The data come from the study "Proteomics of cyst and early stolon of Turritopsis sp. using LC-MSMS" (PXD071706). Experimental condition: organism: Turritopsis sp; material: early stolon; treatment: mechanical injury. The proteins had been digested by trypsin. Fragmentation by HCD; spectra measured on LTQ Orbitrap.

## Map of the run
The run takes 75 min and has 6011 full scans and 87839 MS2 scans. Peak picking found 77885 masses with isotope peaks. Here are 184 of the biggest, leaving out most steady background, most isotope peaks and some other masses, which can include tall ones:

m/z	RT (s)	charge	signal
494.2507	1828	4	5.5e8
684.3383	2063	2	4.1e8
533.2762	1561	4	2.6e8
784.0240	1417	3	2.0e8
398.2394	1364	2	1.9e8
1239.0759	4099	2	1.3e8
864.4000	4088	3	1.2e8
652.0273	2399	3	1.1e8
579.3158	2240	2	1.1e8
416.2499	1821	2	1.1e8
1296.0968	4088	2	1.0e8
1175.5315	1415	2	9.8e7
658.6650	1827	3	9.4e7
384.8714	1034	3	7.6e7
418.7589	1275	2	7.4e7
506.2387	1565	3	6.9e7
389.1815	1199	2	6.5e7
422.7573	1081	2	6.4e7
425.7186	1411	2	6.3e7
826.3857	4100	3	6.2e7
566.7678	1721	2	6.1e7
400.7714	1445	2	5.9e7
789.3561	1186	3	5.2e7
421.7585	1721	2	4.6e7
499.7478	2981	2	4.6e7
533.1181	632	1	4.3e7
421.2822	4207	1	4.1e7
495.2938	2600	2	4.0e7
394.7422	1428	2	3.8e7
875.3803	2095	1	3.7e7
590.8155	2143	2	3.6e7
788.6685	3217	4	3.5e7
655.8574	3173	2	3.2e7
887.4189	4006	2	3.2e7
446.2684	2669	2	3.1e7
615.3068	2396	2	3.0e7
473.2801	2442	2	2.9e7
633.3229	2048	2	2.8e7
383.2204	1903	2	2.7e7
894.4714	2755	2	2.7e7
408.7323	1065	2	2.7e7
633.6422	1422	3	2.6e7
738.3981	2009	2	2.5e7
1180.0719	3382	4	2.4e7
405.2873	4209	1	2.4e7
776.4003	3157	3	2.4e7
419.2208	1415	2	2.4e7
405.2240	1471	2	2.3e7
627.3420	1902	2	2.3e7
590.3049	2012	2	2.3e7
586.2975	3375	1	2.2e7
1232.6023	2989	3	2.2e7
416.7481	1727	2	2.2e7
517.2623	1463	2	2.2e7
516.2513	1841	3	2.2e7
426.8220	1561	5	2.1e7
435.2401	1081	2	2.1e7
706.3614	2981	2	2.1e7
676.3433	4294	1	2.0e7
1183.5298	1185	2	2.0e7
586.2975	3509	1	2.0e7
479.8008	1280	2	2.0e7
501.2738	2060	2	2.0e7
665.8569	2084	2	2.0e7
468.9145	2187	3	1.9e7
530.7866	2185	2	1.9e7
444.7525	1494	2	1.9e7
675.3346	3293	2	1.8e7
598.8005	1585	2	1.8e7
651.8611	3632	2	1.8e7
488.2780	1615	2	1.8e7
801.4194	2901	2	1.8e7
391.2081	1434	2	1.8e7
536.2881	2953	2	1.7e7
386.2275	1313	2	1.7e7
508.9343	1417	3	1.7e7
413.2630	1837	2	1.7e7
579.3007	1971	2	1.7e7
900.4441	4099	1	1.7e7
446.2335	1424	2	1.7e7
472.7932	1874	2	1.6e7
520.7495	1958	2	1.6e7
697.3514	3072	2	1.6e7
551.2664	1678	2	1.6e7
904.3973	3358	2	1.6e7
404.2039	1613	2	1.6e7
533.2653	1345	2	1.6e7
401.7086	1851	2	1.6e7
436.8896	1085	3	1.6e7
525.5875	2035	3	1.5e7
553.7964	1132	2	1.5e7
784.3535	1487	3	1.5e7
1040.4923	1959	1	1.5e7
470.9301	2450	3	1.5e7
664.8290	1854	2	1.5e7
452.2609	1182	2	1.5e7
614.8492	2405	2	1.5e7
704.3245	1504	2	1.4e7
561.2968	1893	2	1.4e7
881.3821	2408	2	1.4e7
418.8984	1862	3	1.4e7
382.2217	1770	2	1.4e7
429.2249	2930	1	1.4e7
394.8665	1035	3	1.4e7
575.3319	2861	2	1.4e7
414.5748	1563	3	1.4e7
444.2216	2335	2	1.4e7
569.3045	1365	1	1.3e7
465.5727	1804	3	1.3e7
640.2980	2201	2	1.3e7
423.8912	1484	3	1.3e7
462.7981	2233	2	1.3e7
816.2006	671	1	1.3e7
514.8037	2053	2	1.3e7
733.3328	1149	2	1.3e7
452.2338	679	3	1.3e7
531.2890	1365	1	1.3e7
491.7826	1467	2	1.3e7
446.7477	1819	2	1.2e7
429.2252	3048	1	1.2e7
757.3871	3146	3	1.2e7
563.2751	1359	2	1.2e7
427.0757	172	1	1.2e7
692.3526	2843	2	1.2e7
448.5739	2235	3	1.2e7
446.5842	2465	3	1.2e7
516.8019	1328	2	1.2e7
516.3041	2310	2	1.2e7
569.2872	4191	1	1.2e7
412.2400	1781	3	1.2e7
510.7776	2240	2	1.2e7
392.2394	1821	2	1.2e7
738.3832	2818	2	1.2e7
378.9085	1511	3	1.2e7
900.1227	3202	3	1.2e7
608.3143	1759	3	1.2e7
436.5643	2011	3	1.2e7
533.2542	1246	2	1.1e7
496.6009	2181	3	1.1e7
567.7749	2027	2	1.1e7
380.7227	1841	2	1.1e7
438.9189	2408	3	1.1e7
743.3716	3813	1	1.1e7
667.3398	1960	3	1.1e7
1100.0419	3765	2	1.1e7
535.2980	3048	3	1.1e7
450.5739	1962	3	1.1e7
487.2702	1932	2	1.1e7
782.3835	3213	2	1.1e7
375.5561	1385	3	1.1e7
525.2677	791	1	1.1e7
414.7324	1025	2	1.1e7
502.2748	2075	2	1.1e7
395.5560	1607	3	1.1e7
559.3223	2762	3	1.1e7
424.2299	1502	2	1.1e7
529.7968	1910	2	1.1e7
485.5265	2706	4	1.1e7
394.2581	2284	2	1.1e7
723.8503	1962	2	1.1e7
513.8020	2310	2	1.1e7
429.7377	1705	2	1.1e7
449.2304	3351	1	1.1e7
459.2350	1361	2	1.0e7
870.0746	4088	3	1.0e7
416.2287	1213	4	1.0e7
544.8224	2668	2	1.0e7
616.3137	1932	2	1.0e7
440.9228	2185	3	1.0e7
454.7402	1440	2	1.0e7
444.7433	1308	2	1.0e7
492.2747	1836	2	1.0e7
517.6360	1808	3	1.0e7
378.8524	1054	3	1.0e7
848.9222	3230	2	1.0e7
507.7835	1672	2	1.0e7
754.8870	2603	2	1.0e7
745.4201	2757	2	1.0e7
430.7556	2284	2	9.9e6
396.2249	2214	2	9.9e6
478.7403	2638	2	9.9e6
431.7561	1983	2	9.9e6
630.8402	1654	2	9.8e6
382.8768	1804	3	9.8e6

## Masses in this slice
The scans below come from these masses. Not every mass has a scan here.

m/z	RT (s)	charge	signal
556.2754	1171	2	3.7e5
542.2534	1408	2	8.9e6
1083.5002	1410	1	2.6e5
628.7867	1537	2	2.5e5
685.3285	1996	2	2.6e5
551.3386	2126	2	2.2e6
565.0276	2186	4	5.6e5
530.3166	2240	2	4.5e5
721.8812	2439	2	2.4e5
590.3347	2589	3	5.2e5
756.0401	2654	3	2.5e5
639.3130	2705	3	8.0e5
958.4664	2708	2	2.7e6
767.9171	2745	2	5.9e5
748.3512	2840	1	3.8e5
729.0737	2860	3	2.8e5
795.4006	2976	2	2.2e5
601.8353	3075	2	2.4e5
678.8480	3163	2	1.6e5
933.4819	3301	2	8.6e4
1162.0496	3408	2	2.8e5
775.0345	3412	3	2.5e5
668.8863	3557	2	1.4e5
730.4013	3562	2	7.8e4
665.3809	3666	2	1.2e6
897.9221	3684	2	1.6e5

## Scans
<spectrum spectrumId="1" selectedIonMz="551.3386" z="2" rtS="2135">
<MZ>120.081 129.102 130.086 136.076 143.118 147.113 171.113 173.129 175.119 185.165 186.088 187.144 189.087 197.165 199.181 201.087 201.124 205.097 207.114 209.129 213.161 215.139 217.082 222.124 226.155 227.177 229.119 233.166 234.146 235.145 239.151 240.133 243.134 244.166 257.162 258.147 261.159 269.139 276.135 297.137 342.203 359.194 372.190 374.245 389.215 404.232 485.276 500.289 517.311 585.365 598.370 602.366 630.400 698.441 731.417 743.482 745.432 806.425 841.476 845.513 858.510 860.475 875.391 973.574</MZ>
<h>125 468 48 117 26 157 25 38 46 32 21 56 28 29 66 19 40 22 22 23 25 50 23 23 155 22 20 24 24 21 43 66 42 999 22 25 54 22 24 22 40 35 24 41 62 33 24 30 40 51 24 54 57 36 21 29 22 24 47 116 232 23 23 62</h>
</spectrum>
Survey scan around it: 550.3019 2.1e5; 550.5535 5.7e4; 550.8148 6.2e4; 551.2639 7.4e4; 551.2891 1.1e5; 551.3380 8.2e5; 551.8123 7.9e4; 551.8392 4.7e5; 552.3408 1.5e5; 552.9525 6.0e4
Best hit: KQFLLLDPK
Estimated probability: 99%
Ions assigned: y1 at 147.113, y2 at 244.166, y3 at 359.194, y5 at 585.365, y6 at 698.441, y7 at 845.513, y8 at 973.574, b2 at 257.162, b3 at 404.232, b4 at 517.311, b5 at 630.400, b6 at 743.482, b7 at 858.510, y1-H2O at 129.102, y1-NH3 at 130.086, y2-H2O at 226.155, b2-H2O at 239.151, b2-NH3 at 240.133, b4-NH3 at 500.289, b7-NH3 at 841.476, int LL-CO at 199.181, int LD-CO at 201.124, int LL at 227.177, int LD at 229.119, int FL-CO at 233.166, int FL at 261.159, int QF at 276.135, int LLD at 342.203, int FLL at 374.245, Imm-F at 120.081

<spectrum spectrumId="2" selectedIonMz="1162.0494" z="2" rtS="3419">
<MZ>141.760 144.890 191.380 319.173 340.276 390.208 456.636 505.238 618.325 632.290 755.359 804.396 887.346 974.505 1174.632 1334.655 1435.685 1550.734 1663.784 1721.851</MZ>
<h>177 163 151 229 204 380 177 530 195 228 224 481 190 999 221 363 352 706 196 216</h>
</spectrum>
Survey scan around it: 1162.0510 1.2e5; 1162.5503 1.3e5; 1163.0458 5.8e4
Best hit: IASEDSGIDTC[Carbamidomethyl]TVGLWIDAGSR
Estimated probability: 99%
Ions assigned: y3 at 319.173, y4 at 390.208, y5 at 505.238, y6 at 618.325, y7 at 804.396, y9 at 974.505, y11 at 1174.632, y12 at 1334.655, y13 at 1435.685, y14 at 1550.734, y15 at 1663.784, b8-H2O at 755.359

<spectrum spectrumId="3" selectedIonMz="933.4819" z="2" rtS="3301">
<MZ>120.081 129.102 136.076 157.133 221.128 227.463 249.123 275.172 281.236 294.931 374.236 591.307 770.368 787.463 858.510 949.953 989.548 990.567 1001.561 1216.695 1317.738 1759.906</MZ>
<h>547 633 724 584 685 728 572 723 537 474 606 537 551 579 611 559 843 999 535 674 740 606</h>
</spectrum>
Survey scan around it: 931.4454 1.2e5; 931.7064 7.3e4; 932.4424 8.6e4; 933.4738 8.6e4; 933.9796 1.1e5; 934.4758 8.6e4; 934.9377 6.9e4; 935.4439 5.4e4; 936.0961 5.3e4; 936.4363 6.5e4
Best hit: TFNDATNIMASLNVVQK
Estimated probability: 99%
Ions assigned: y2 at 275.172, y3 at 374.236, y7 at 787.463, y8 at 858.510, y9 at 989.548, y11 at 1216.695, y12 at 1317.738, b2 at 249.123, y1-H2O at 129.102, a2 at 221.128, Imm-F at 120.081

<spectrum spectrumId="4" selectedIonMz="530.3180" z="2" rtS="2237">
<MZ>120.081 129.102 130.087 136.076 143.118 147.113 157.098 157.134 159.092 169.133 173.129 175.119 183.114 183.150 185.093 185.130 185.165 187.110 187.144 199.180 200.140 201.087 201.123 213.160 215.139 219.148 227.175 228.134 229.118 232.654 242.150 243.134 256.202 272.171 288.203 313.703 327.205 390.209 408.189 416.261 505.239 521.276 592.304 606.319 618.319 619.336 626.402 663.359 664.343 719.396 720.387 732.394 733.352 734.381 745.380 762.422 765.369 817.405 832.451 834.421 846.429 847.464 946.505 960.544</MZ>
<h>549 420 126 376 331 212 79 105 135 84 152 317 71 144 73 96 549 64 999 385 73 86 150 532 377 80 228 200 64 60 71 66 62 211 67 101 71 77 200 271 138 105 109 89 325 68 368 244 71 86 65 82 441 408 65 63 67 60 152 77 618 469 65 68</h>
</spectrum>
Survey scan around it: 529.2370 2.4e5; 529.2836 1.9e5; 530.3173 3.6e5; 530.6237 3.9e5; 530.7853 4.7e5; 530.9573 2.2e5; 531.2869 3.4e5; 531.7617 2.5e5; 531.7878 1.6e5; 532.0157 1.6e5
Best hit: VLLAAAIC[Carbamidomethyl]TK
Estimated probability: 99%
Ions assigned: y1 at 147.113, y3 at 408.189, y4 at 521.276, y5 at 592.304, y6 at 663.359, y7 at 734.381, y8 at 847.464, y9 at 960.544, b2 at 213.160, y1-H2O at 129.102, y1-NH3 at 130.087, a2 at 185.165

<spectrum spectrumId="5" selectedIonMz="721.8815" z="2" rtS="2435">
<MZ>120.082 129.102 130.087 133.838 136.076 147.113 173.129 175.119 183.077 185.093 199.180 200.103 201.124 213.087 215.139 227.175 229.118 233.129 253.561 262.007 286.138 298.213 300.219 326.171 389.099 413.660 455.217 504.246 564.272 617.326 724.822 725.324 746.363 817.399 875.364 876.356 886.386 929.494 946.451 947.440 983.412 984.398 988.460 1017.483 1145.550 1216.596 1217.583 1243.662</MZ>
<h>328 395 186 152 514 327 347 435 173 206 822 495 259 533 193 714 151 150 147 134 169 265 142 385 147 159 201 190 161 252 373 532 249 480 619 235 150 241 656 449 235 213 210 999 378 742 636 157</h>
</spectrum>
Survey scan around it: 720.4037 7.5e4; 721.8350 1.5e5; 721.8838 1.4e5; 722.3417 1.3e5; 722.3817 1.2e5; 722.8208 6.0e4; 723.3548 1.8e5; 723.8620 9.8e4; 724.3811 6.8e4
Best hit: ILAQAEAELEAER
Estimated probability: 99%
Ions assigned: y1 at 175.119, y4 at 504.246, y5 at 617.326, y6 at 746.363, y7 at 817.399, y8 at 946.451, y9 at 1017.483, y10 at 1145.550, y11 at 1216.596, b2 at 227.175, b3 at 298.213, y10-H2O(2+) at 564.272, a2 at 199.180

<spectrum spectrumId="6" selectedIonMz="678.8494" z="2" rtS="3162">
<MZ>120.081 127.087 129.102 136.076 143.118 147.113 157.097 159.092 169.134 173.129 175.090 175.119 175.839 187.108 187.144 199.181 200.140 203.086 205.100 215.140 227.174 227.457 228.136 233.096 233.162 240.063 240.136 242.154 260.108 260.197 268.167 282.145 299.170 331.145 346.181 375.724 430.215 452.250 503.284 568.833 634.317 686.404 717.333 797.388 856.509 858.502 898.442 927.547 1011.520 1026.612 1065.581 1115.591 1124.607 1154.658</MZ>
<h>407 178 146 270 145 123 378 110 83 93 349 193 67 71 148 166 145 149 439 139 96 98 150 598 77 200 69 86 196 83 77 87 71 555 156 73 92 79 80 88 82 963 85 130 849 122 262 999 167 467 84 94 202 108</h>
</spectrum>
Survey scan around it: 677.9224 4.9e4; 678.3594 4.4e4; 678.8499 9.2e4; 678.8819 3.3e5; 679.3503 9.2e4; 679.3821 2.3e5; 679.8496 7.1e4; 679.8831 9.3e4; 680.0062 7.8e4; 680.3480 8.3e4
Best hit: TMLITYMQDLK
Estimated probability: 99%
Ions assigned: y1 at 147.113, y2 at 260.197, y4 at 503.284, y5 at 634.317, y6 at 797.388, y7 at 898.442, y8 at 1011.520, y9 at 1124.607, b2 at 233.096, b3 at 346.181, y1-H2O at 129.102, a2 at 205.100, Imm-Y at 136.076

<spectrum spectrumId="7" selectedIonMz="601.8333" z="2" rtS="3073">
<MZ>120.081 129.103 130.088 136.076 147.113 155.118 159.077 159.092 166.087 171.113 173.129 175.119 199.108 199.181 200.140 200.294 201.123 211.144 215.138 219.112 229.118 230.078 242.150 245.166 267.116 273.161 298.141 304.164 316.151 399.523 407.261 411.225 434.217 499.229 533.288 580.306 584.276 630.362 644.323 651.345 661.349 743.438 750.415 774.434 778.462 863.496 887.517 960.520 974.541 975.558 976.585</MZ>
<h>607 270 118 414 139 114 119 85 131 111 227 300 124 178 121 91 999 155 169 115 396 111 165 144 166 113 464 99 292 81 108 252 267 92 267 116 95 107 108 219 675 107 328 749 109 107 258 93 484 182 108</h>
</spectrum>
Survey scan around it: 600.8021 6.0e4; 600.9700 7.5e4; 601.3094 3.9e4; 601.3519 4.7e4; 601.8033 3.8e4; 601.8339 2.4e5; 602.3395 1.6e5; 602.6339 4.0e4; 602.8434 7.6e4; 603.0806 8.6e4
Best hit: DLSLLQVQMR
Estimated probability: 99%
Ions assigned: y1 at 175.119, y3 at 434.217, y4 at 533.288, y5 at 661.349, y6 at 774.434, y7 at 887.517, y8 at 974.541, b2 at 229.118, b3 at 316.151, y5-NH3 at 644.323, b3-H2O at 298.141, b4-H2O at 411.225, a2 at 201.123, int LQ at 242.150

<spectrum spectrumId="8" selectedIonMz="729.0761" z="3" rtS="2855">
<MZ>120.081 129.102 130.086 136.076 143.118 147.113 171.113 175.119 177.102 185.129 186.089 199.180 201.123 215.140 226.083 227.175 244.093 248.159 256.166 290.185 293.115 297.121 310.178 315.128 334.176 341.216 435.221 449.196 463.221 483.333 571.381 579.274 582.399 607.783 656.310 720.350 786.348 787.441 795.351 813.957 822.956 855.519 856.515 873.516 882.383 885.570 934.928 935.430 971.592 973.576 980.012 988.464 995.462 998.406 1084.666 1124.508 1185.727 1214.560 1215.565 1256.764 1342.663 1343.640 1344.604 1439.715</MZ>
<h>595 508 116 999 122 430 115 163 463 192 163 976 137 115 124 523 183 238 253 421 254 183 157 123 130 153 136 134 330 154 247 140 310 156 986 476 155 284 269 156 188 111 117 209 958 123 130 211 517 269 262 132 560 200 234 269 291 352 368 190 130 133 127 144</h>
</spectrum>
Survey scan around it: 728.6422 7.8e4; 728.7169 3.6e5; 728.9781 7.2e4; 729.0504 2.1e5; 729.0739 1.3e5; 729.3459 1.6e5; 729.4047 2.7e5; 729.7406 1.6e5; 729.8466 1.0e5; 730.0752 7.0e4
Best hit: LLENAAADMATISGQKPLITK
Estimated probability: 90%
Ions assigned: y1 at 147.113, y2 at 248.159, y5 at 571.381, y9 at 971.592, y10 at 1084.666, y11 at 1185.727, y12 at 1256.764, y15(2+) at 787.441, y16(2+) at 822.956, y19(2+) at 980.012, b2 at 227.175, y1-H2O at 129.102, y1-NH3 at 130.086, y16-H2O(2+) at 813.957, a2 at 199.180, int ENA-H2O at 297.121, int ENA at 315.128

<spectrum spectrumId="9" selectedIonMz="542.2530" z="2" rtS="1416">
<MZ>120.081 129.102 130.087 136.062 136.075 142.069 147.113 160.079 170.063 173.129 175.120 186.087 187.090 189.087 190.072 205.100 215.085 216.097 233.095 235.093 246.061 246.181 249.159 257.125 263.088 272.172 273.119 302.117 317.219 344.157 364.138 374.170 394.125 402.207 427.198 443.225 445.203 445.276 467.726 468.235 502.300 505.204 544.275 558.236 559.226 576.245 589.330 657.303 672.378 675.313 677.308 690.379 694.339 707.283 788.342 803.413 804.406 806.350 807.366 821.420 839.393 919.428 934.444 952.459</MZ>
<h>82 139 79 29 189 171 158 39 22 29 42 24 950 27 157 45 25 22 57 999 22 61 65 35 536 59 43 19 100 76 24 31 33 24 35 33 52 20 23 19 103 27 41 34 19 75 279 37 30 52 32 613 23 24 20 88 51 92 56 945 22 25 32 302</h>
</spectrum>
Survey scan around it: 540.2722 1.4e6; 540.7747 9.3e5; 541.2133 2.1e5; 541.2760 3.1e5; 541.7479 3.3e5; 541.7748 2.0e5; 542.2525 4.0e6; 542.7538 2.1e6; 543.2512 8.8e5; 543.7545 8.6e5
Best hit: MMMTSGQAVK
Estimated probability: 99%
Ions assigned: y1 at 147.113, y2 at 246.181, y3 at 317.219, y4 at 445.276, y5 at 502.300, y6 at 589.330, y7 at 690.379, y8 at 821.420, y9 at 952.459, b2 at 263.088, b3 at 394.125, y1-H2O at 129.102, y1-NH3 at 130.087, y8-H2O at 803.413, y8-H2O(2+) at 402.207, y9-H2O at 934.444, y9-H2O(2+) at 467.726, a2 at 235.093, int GQ at 186.087, int TS at 189.087, int MT-CO at 205.100, int MT-H2O at 215.085, int MT at 233.095, int GQA at 257.125, int SGQ at 273.119, int SGQA at 344.157, int MMT at 364.138, int TSGQ at 374.170

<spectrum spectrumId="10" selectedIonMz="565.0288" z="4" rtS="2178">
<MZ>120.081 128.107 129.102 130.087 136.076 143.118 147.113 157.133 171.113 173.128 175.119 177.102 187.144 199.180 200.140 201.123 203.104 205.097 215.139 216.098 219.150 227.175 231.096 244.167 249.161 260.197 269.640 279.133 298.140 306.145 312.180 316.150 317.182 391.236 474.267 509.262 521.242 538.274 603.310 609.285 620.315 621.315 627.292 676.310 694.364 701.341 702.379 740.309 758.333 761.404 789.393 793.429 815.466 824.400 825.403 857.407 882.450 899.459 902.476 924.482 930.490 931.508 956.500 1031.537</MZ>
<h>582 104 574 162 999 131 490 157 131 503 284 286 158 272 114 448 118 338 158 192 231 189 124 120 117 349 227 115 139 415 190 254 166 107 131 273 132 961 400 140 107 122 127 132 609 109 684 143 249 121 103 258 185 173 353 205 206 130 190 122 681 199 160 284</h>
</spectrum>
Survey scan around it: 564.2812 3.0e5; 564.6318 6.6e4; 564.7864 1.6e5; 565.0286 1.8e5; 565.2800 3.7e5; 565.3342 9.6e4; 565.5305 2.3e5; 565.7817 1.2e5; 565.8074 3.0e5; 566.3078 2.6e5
Best hit: LTHMGSMVTNAGTYVGVPEHR
Estimated probability: 99%
Ions assigned: y1 at 175.119, y2 at 312.180, y4 at 538.274, y4(2+) at 269.640, y6 at 694.364, y7 at 793.429, y8 at 956.500, b2 at 215.139, b6 at 627.292, b7 at 758.333, b8 at 857.407, y4-NH3 at 521.242, y5-NH3 at 620.315, b6-H2O at 609.285, a2 at 187.144, Imm-Y at 136.076

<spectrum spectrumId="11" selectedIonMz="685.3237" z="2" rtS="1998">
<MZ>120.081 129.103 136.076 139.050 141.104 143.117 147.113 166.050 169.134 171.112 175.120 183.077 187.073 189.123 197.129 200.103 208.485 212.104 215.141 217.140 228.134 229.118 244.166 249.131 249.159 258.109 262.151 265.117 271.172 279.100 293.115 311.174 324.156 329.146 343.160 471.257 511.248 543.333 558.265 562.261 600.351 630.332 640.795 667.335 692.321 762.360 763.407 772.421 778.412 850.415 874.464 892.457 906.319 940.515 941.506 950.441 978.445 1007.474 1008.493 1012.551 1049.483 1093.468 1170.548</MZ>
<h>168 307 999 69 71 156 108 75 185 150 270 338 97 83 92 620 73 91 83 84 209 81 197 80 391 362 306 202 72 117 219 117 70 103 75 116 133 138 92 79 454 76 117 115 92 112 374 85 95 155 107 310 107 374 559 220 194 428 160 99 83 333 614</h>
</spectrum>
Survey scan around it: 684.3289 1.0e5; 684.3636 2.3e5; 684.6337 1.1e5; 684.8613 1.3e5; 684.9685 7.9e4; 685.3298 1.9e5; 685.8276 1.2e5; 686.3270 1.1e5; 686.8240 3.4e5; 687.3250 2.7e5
Best hit: AQYDEYGPSIAR
Estimated probability: 99%
Ions assigned: y1 at 175.120, y5 at 543.333, y6 at 600.351, y7 at 763.407, y8 at 892.457, y9 at 1007.474, y10 at 1170.548, b2 at 200.103, y11-H2O(2+) at 640.795, b2-NH3 at 183.077, Imm-Y at 136.076

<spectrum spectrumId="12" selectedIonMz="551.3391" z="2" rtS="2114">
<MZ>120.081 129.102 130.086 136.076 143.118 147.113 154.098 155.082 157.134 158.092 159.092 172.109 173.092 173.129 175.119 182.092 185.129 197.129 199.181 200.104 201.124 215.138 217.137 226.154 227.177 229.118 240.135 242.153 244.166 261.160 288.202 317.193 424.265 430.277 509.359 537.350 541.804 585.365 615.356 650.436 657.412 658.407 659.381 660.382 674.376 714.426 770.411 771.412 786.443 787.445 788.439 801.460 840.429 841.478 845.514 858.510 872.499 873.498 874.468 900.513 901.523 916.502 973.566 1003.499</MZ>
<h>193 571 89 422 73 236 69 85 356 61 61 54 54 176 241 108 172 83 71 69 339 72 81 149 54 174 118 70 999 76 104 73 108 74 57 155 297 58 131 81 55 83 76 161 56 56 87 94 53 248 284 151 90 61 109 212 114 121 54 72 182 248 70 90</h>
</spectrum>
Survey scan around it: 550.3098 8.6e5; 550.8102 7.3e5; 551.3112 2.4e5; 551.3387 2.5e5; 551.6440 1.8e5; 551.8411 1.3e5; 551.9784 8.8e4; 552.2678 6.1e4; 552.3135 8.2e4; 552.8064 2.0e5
The same precursor as scan 1 and at about the same time. The peaks in common include scan 1's b7, y1, y2, y5, y7 and y8.
Best hit: KQFLLLDPK
Estimated probability: 99%
Ions assigned: y1 at 147.113, y2 at 244.166, y5 at 585.365, y7 at 845.514, y8 at 973.566, b7 at 858.510, y1-H2O at 129.102, y1-NH3 at 130.086, y2-H2O at 226.154, b2-NH3 at 240.135, b7-NH3 at 841.478, Imm-F at 120.081

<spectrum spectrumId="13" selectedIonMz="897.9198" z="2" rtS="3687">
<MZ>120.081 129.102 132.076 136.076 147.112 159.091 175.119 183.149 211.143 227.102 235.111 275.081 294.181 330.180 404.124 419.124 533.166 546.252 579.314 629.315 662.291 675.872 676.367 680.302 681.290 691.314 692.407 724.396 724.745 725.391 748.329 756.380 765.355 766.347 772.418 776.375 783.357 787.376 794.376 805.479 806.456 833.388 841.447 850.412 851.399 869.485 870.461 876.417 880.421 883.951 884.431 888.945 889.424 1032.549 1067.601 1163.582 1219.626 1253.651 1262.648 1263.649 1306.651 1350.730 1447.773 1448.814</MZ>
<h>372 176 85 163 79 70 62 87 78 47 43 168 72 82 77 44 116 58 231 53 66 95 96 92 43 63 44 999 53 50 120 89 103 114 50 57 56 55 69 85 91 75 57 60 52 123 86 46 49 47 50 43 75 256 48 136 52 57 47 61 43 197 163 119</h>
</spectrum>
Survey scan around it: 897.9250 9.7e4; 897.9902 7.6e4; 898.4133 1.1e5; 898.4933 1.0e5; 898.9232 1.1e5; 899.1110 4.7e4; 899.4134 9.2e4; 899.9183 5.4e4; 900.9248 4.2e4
Best hit: NC[Carbamidomethyl]EEVMPEWLNFVK
Estimated probability: 98%
Ions assigned: y1 at 147.112, y6 at 806.456, y8 at 1032.549, y9 at 1163.582, y10 at 1262.648, b2 at 275.081, b3 at 404.124, b4 at 533.166, y1-H2O at 129.102, int C[Carbamidomethyl]EE at 419.124, int PEWLNF at 787.376, Imm-F at 120.081, Imm-W at 159.091, y10+i at 1263.649

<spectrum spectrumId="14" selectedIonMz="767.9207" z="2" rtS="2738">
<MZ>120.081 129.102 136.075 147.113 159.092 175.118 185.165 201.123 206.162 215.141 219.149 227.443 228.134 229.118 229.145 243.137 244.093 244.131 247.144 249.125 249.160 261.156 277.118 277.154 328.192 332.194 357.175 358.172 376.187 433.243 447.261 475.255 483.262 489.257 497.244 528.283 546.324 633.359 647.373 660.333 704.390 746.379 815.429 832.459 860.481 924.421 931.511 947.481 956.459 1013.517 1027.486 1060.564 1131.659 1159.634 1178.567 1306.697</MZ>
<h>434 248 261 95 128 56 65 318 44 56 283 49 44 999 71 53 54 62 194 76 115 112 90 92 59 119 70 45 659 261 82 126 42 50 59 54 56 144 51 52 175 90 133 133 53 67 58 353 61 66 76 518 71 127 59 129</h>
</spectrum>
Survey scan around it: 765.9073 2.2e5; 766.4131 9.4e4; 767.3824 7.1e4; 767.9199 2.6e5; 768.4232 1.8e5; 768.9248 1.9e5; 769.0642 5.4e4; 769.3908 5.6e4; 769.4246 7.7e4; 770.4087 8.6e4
Best hit: VEFVLDQASITANK
Estimated probability: 90%
Ions assigned: y1 at 147.113, y2 at 261.156, y3 at 332.194, y4 at 433.243, y5 at 546.324, y6 at 633.359, y7 at 704.390, y8 at 832.459, y9 at 947.481, y10 at 1060.564, y11 at 1159.634, y12 at 1306.697, b2 at 229.118, b3 at 376.187, b4 at 475.255, y1-H2O at 129.102, y2-NH3 at 244.131, y8-NH3 at 815.429, b3-H2O at 358.172, a2 at 201.123, a4 at 447.261, int IT at 215.141, int FV-CO at 219.149, int DQ at 244.093, int FV at 247.144, int EF-CO at 249.125, int EF at 277.118, int LDQ at 357.175, Imm-F at 120.081

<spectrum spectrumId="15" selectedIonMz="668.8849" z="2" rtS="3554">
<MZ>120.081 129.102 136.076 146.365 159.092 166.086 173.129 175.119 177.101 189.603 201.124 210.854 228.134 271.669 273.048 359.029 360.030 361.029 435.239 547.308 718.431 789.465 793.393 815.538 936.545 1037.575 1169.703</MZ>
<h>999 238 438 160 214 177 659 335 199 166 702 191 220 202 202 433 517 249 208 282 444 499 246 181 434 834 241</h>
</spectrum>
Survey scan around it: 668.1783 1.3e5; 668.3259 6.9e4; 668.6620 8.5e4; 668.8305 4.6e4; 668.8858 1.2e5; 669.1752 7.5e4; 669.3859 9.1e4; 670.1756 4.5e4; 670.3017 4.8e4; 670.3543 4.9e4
Best hit: SLVTFAGLLPYR
Estimated probability: 99%
Ions assigned: y1 at 175.119, y3 at 435.239, y6 at 718.431, y8 at 936.545, y9 at 1037.575, b2 at 201.124, b8 at 789.465, a2 at 173.129, Imm-F at 120.081, Imm-Y at 136.076

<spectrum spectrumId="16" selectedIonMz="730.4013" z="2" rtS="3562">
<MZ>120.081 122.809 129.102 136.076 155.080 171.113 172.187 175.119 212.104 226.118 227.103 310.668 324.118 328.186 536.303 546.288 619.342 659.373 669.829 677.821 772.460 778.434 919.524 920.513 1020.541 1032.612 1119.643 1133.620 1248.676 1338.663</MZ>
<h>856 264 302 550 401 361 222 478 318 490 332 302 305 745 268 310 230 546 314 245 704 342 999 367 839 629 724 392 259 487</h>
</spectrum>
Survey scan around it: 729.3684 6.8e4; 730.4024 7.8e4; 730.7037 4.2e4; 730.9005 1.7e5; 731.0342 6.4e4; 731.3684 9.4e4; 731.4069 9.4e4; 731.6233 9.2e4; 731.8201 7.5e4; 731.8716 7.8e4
Best hit: NPESLFLLEELR
Estimated probability: 60%
Not ruled out: NPESLFLLEEIR (30%)
The sequence fits with Ile and with Leu.
Ions assigned, taking the likeliest candidate: y1 at 175.119, y4 at 546.288, y5 at 659.373, y6 at 772.460, y7 at 919.524, y8 at 1032.612, y9 at 1119.643, y10 at 1248.676, b2 at 212.104, b3-NH3 at 324.118, int PE at 227.103, Imm-F at 120.081
Looks chimeric with: VDLLNQEIEFLK (2+, m/z 730.90): b3 at 328.186, y6 at 778.434, y8 at 1020.541, y9 at 1133.620

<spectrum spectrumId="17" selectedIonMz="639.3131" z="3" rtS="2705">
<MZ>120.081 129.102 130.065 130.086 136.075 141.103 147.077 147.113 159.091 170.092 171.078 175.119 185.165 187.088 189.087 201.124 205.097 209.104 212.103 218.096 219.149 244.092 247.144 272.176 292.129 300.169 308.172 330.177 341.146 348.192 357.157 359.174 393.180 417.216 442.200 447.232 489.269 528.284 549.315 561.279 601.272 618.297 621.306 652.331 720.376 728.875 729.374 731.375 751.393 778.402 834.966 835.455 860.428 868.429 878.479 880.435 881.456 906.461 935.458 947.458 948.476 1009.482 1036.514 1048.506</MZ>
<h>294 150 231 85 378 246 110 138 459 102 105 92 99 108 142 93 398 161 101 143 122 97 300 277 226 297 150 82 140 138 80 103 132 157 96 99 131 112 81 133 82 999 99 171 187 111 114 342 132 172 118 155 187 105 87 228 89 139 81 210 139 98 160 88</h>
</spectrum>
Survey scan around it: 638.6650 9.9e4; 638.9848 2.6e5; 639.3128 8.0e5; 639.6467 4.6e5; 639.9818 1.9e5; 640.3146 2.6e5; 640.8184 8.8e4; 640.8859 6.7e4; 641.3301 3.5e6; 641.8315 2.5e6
Best hit: IWLDPNESSEIANANSR
Estimated probability: 85%
Ions assigned: y1 at 175.119, y4 at 447.232, y5 at 561.279, y10 at 1048.506, b2 at 300.169, b4 at 528.284, b7 at 868.429, y3-NH3 at 359.174, a2 at 272.176, Imm-W at 159.091

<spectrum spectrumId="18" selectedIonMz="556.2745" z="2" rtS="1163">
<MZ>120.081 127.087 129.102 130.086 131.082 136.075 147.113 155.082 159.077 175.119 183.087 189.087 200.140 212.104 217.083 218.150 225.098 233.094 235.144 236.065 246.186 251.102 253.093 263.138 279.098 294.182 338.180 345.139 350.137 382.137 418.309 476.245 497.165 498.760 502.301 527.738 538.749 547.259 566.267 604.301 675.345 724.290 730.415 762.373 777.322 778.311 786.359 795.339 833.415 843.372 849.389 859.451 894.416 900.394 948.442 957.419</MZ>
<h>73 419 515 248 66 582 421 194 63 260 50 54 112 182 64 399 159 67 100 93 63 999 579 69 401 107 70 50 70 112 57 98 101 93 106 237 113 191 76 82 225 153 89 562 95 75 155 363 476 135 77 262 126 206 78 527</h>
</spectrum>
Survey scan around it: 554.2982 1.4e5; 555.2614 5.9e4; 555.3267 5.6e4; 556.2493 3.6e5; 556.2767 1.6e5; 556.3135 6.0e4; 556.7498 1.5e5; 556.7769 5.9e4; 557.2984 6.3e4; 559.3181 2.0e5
Best hit: DHEDLNAVAK
Estimated probability: 99%
Ions assigned: y1 at 147.113, y2 at 218.150, y5 at 502.301, y7 at 730.415, y8 at 859.451, y9(2+) at 498.760, b2 at 253.093, b3 at 382.137, b4 at 497.165, b6 at 724.290, b7 at 795.339, y1-H2O at 129.102, y1-NH3 at 130.086, y2-H2O at 200.140, b7-H2O at 777.322, b7-NH3 at 778.311, a2 at 225.098

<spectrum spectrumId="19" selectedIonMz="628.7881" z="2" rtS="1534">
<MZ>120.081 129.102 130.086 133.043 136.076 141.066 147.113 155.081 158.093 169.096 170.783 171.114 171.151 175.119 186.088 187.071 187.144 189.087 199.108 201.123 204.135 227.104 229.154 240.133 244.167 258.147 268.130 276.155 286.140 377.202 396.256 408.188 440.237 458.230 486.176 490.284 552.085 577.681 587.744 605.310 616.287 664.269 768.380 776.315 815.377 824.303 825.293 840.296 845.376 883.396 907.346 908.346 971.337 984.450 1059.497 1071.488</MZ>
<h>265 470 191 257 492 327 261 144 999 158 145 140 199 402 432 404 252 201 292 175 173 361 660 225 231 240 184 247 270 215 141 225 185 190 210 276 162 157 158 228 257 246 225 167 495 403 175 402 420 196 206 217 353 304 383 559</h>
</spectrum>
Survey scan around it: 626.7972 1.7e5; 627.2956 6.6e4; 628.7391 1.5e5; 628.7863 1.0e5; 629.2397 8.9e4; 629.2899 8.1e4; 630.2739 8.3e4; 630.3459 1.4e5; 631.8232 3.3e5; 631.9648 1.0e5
Best hit: NASTDYDLTEK
Estimated probability: 99%
Ions assigned: y1 at 147.113, y2 at 276.155, y3 at 377.202, y4 at 490.284, y5 at 605.310, y6 at 768.380, y7 at 883.396, y8 at 984.450, y9 at 1071.488, b2 at 186.088, y1-H2O at 129.102, y1-NH3 at 130.086, y2-H2O at 258.147, a2 at 158.093, Imm-Y at 136.076

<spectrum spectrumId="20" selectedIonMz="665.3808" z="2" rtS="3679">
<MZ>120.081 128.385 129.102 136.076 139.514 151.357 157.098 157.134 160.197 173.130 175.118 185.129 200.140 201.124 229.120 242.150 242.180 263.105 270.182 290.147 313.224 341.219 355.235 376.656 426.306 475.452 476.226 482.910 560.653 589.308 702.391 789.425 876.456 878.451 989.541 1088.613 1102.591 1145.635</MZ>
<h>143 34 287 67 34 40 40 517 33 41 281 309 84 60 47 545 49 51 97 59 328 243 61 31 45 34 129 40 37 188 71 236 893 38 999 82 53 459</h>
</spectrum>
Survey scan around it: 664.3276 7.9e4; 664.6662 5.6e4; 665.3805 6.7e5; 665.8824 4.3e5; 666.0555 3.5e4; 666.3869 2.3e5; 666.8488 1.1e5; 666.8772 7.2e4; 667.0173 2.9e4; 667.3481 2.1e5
Best hit: unidentified

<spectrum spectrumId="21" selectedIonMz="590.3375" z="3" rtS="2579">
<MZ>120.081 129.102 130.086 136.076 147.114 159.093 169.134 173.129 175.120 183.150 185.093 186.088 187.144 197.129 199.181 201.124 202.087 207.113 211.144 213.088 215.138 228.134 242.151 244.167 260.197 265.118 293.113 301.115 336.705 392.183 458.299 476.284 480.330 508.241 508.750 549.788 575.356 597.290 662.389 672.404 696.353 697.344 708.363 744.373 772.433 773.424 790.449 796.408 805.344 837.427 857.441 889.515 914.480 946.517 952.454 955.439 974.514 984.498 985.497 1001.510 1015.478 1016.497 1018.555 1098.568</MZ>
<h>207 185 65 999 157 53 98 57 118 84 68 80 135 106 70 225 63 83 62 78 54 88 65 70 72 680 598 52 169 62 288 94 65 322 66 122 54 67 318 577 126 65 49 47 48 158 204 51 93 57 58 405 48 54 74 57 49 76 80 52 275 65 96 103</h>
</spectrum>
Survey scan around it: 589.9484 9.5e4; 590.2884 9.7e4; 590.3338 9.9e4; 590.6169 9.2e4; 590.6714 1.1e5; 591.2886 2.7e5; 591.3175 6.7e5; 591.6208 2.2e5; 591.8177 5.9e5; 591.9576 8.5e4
Best hit: SDKPITVDQIPVLSTR
Estimated probability: 70%
Ions assigned: y1 at 175.120, y4 at 476.284, y5 at 575.356, y6 at 672.404, y6(2+) at 336.705, b9 at 984.498, y12-H2O(2+) at 662.389, b9+i at 985.497

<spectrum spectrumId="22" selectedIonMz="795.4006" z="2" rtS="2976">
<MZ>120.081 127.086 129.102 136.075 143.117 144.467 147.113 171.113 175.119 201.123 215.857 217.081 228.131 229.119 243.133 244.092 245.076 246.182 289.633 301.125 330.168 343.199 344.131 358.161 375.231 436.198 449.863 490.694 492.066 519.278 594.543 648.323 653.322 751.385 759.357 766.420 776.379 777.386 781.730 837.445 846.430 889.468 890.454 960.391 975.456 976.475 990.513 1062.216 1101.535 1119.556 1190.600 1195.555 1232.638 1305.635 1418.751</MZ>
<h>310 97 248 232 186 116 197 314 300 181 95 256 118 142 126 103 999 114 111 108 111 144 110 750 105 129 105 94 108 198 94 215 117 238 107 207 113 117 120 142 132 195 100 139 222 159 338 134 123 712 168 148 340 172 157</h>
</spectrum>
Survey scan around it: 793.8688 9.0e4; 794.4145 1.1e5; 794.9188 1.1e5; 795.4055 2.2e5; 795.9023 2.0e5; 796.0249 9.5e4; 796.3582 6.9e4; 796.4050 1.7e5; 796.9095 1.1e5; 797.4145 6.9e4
Best hit: DELLETLQEGSEVK
Estimated probability: 99%
Ions assigned: y1 at 147.113, y2 at 246.182, y5 at 519.278, y6 at 648.323, y7 at 776.379, y8 at 889.468, y9 at 990.513, y10 at 1119.556, y11 at 1232.638, b2 at 245.076, b3 at 358.161, y1-H2O at 129.102, y7-NH3 at 759.357, y10-H2O at 1101.535, a2 at 217.081, a3 at 330.168, int EV-CO at 201.123, int EV at 229.119, int EL at 243.133, int TLQ at 343.199

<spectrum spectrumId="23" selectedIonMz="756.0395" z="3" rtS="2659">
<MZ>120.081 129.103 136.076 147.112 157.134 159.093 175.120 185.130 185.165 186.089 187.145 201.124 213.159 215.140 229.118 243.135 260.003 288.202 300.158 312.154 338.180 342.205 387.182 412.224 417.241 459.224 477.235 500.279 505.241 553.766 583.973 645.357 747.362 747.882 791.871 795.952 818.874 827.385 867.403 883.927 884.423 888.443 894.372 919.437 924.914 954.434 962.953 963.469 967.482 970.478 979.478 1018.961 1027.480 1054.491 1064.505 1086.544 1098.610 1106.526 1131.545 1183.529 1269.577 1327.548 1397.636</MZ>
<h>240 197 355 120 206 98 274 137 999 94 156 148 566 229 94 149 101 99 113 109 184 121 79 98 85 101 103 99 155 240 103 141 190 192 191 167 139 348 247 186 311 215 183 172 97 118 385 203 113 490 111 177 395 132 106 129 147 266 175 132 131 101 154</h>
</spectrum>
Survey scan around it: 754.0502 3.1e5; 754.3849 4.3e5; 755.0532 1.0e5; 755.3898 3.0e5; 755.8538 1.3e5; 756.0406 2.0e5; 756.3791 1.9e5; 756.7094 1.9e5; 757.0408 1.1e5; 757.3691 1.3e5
Best hit: no confident match

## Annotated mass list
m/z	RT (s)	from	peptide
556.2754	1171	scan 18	DHEDLNAVAK
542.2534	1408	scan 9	MMMTSGQAVK
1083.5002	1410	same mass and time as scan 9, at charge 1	MMMTSGQAVK
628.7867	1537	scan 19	NASTDYDLTEK
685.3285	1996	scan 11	AQYDEYGPSIAR
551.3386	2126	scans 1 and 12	KQFLLLDPK
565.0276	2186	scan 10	LTHMGSMVTNAGTYVGVPEHR
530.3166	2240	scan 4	VLLAAAIC[Carbamidomethyl]TK
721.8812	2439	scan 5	ILAQAEAELEAER
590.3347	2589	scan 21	SDKPITVDQIPVLSTR (uncertain)
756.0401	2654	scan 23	no label
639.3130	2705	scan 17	IWLDPNESSEIANANSR
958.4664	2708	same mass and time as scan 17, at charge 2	IWLDPNESSEIANANSR
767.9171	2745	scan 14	VEFVLDQASITANK
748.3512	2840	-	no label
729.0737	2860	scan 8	LLENAAADMATISGQKPLITK
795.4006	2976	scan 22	DELLETLQEGSEVK
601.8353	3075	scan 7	DLSLLQVQMR
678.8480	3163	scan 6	TMLITYMQDLK
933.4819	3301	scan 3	TFNDATNIMASLNVVQK
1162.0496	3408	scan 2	IASEDSGIDTC[Carbamidomethyl]TVGLWIDAGSR
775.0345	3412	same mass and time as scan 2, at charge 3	IASEDSGIDTC[Carbamidomethyl]TVGLWIDAGSR
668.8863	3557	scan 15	SLVTFAGLLPYR
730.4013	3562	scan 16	NPESLFLLEELR (I or L uncertain)
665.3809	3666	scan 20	no label
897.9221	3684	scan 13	NC[Carbamidomethyl]EEVMPEWLNFVK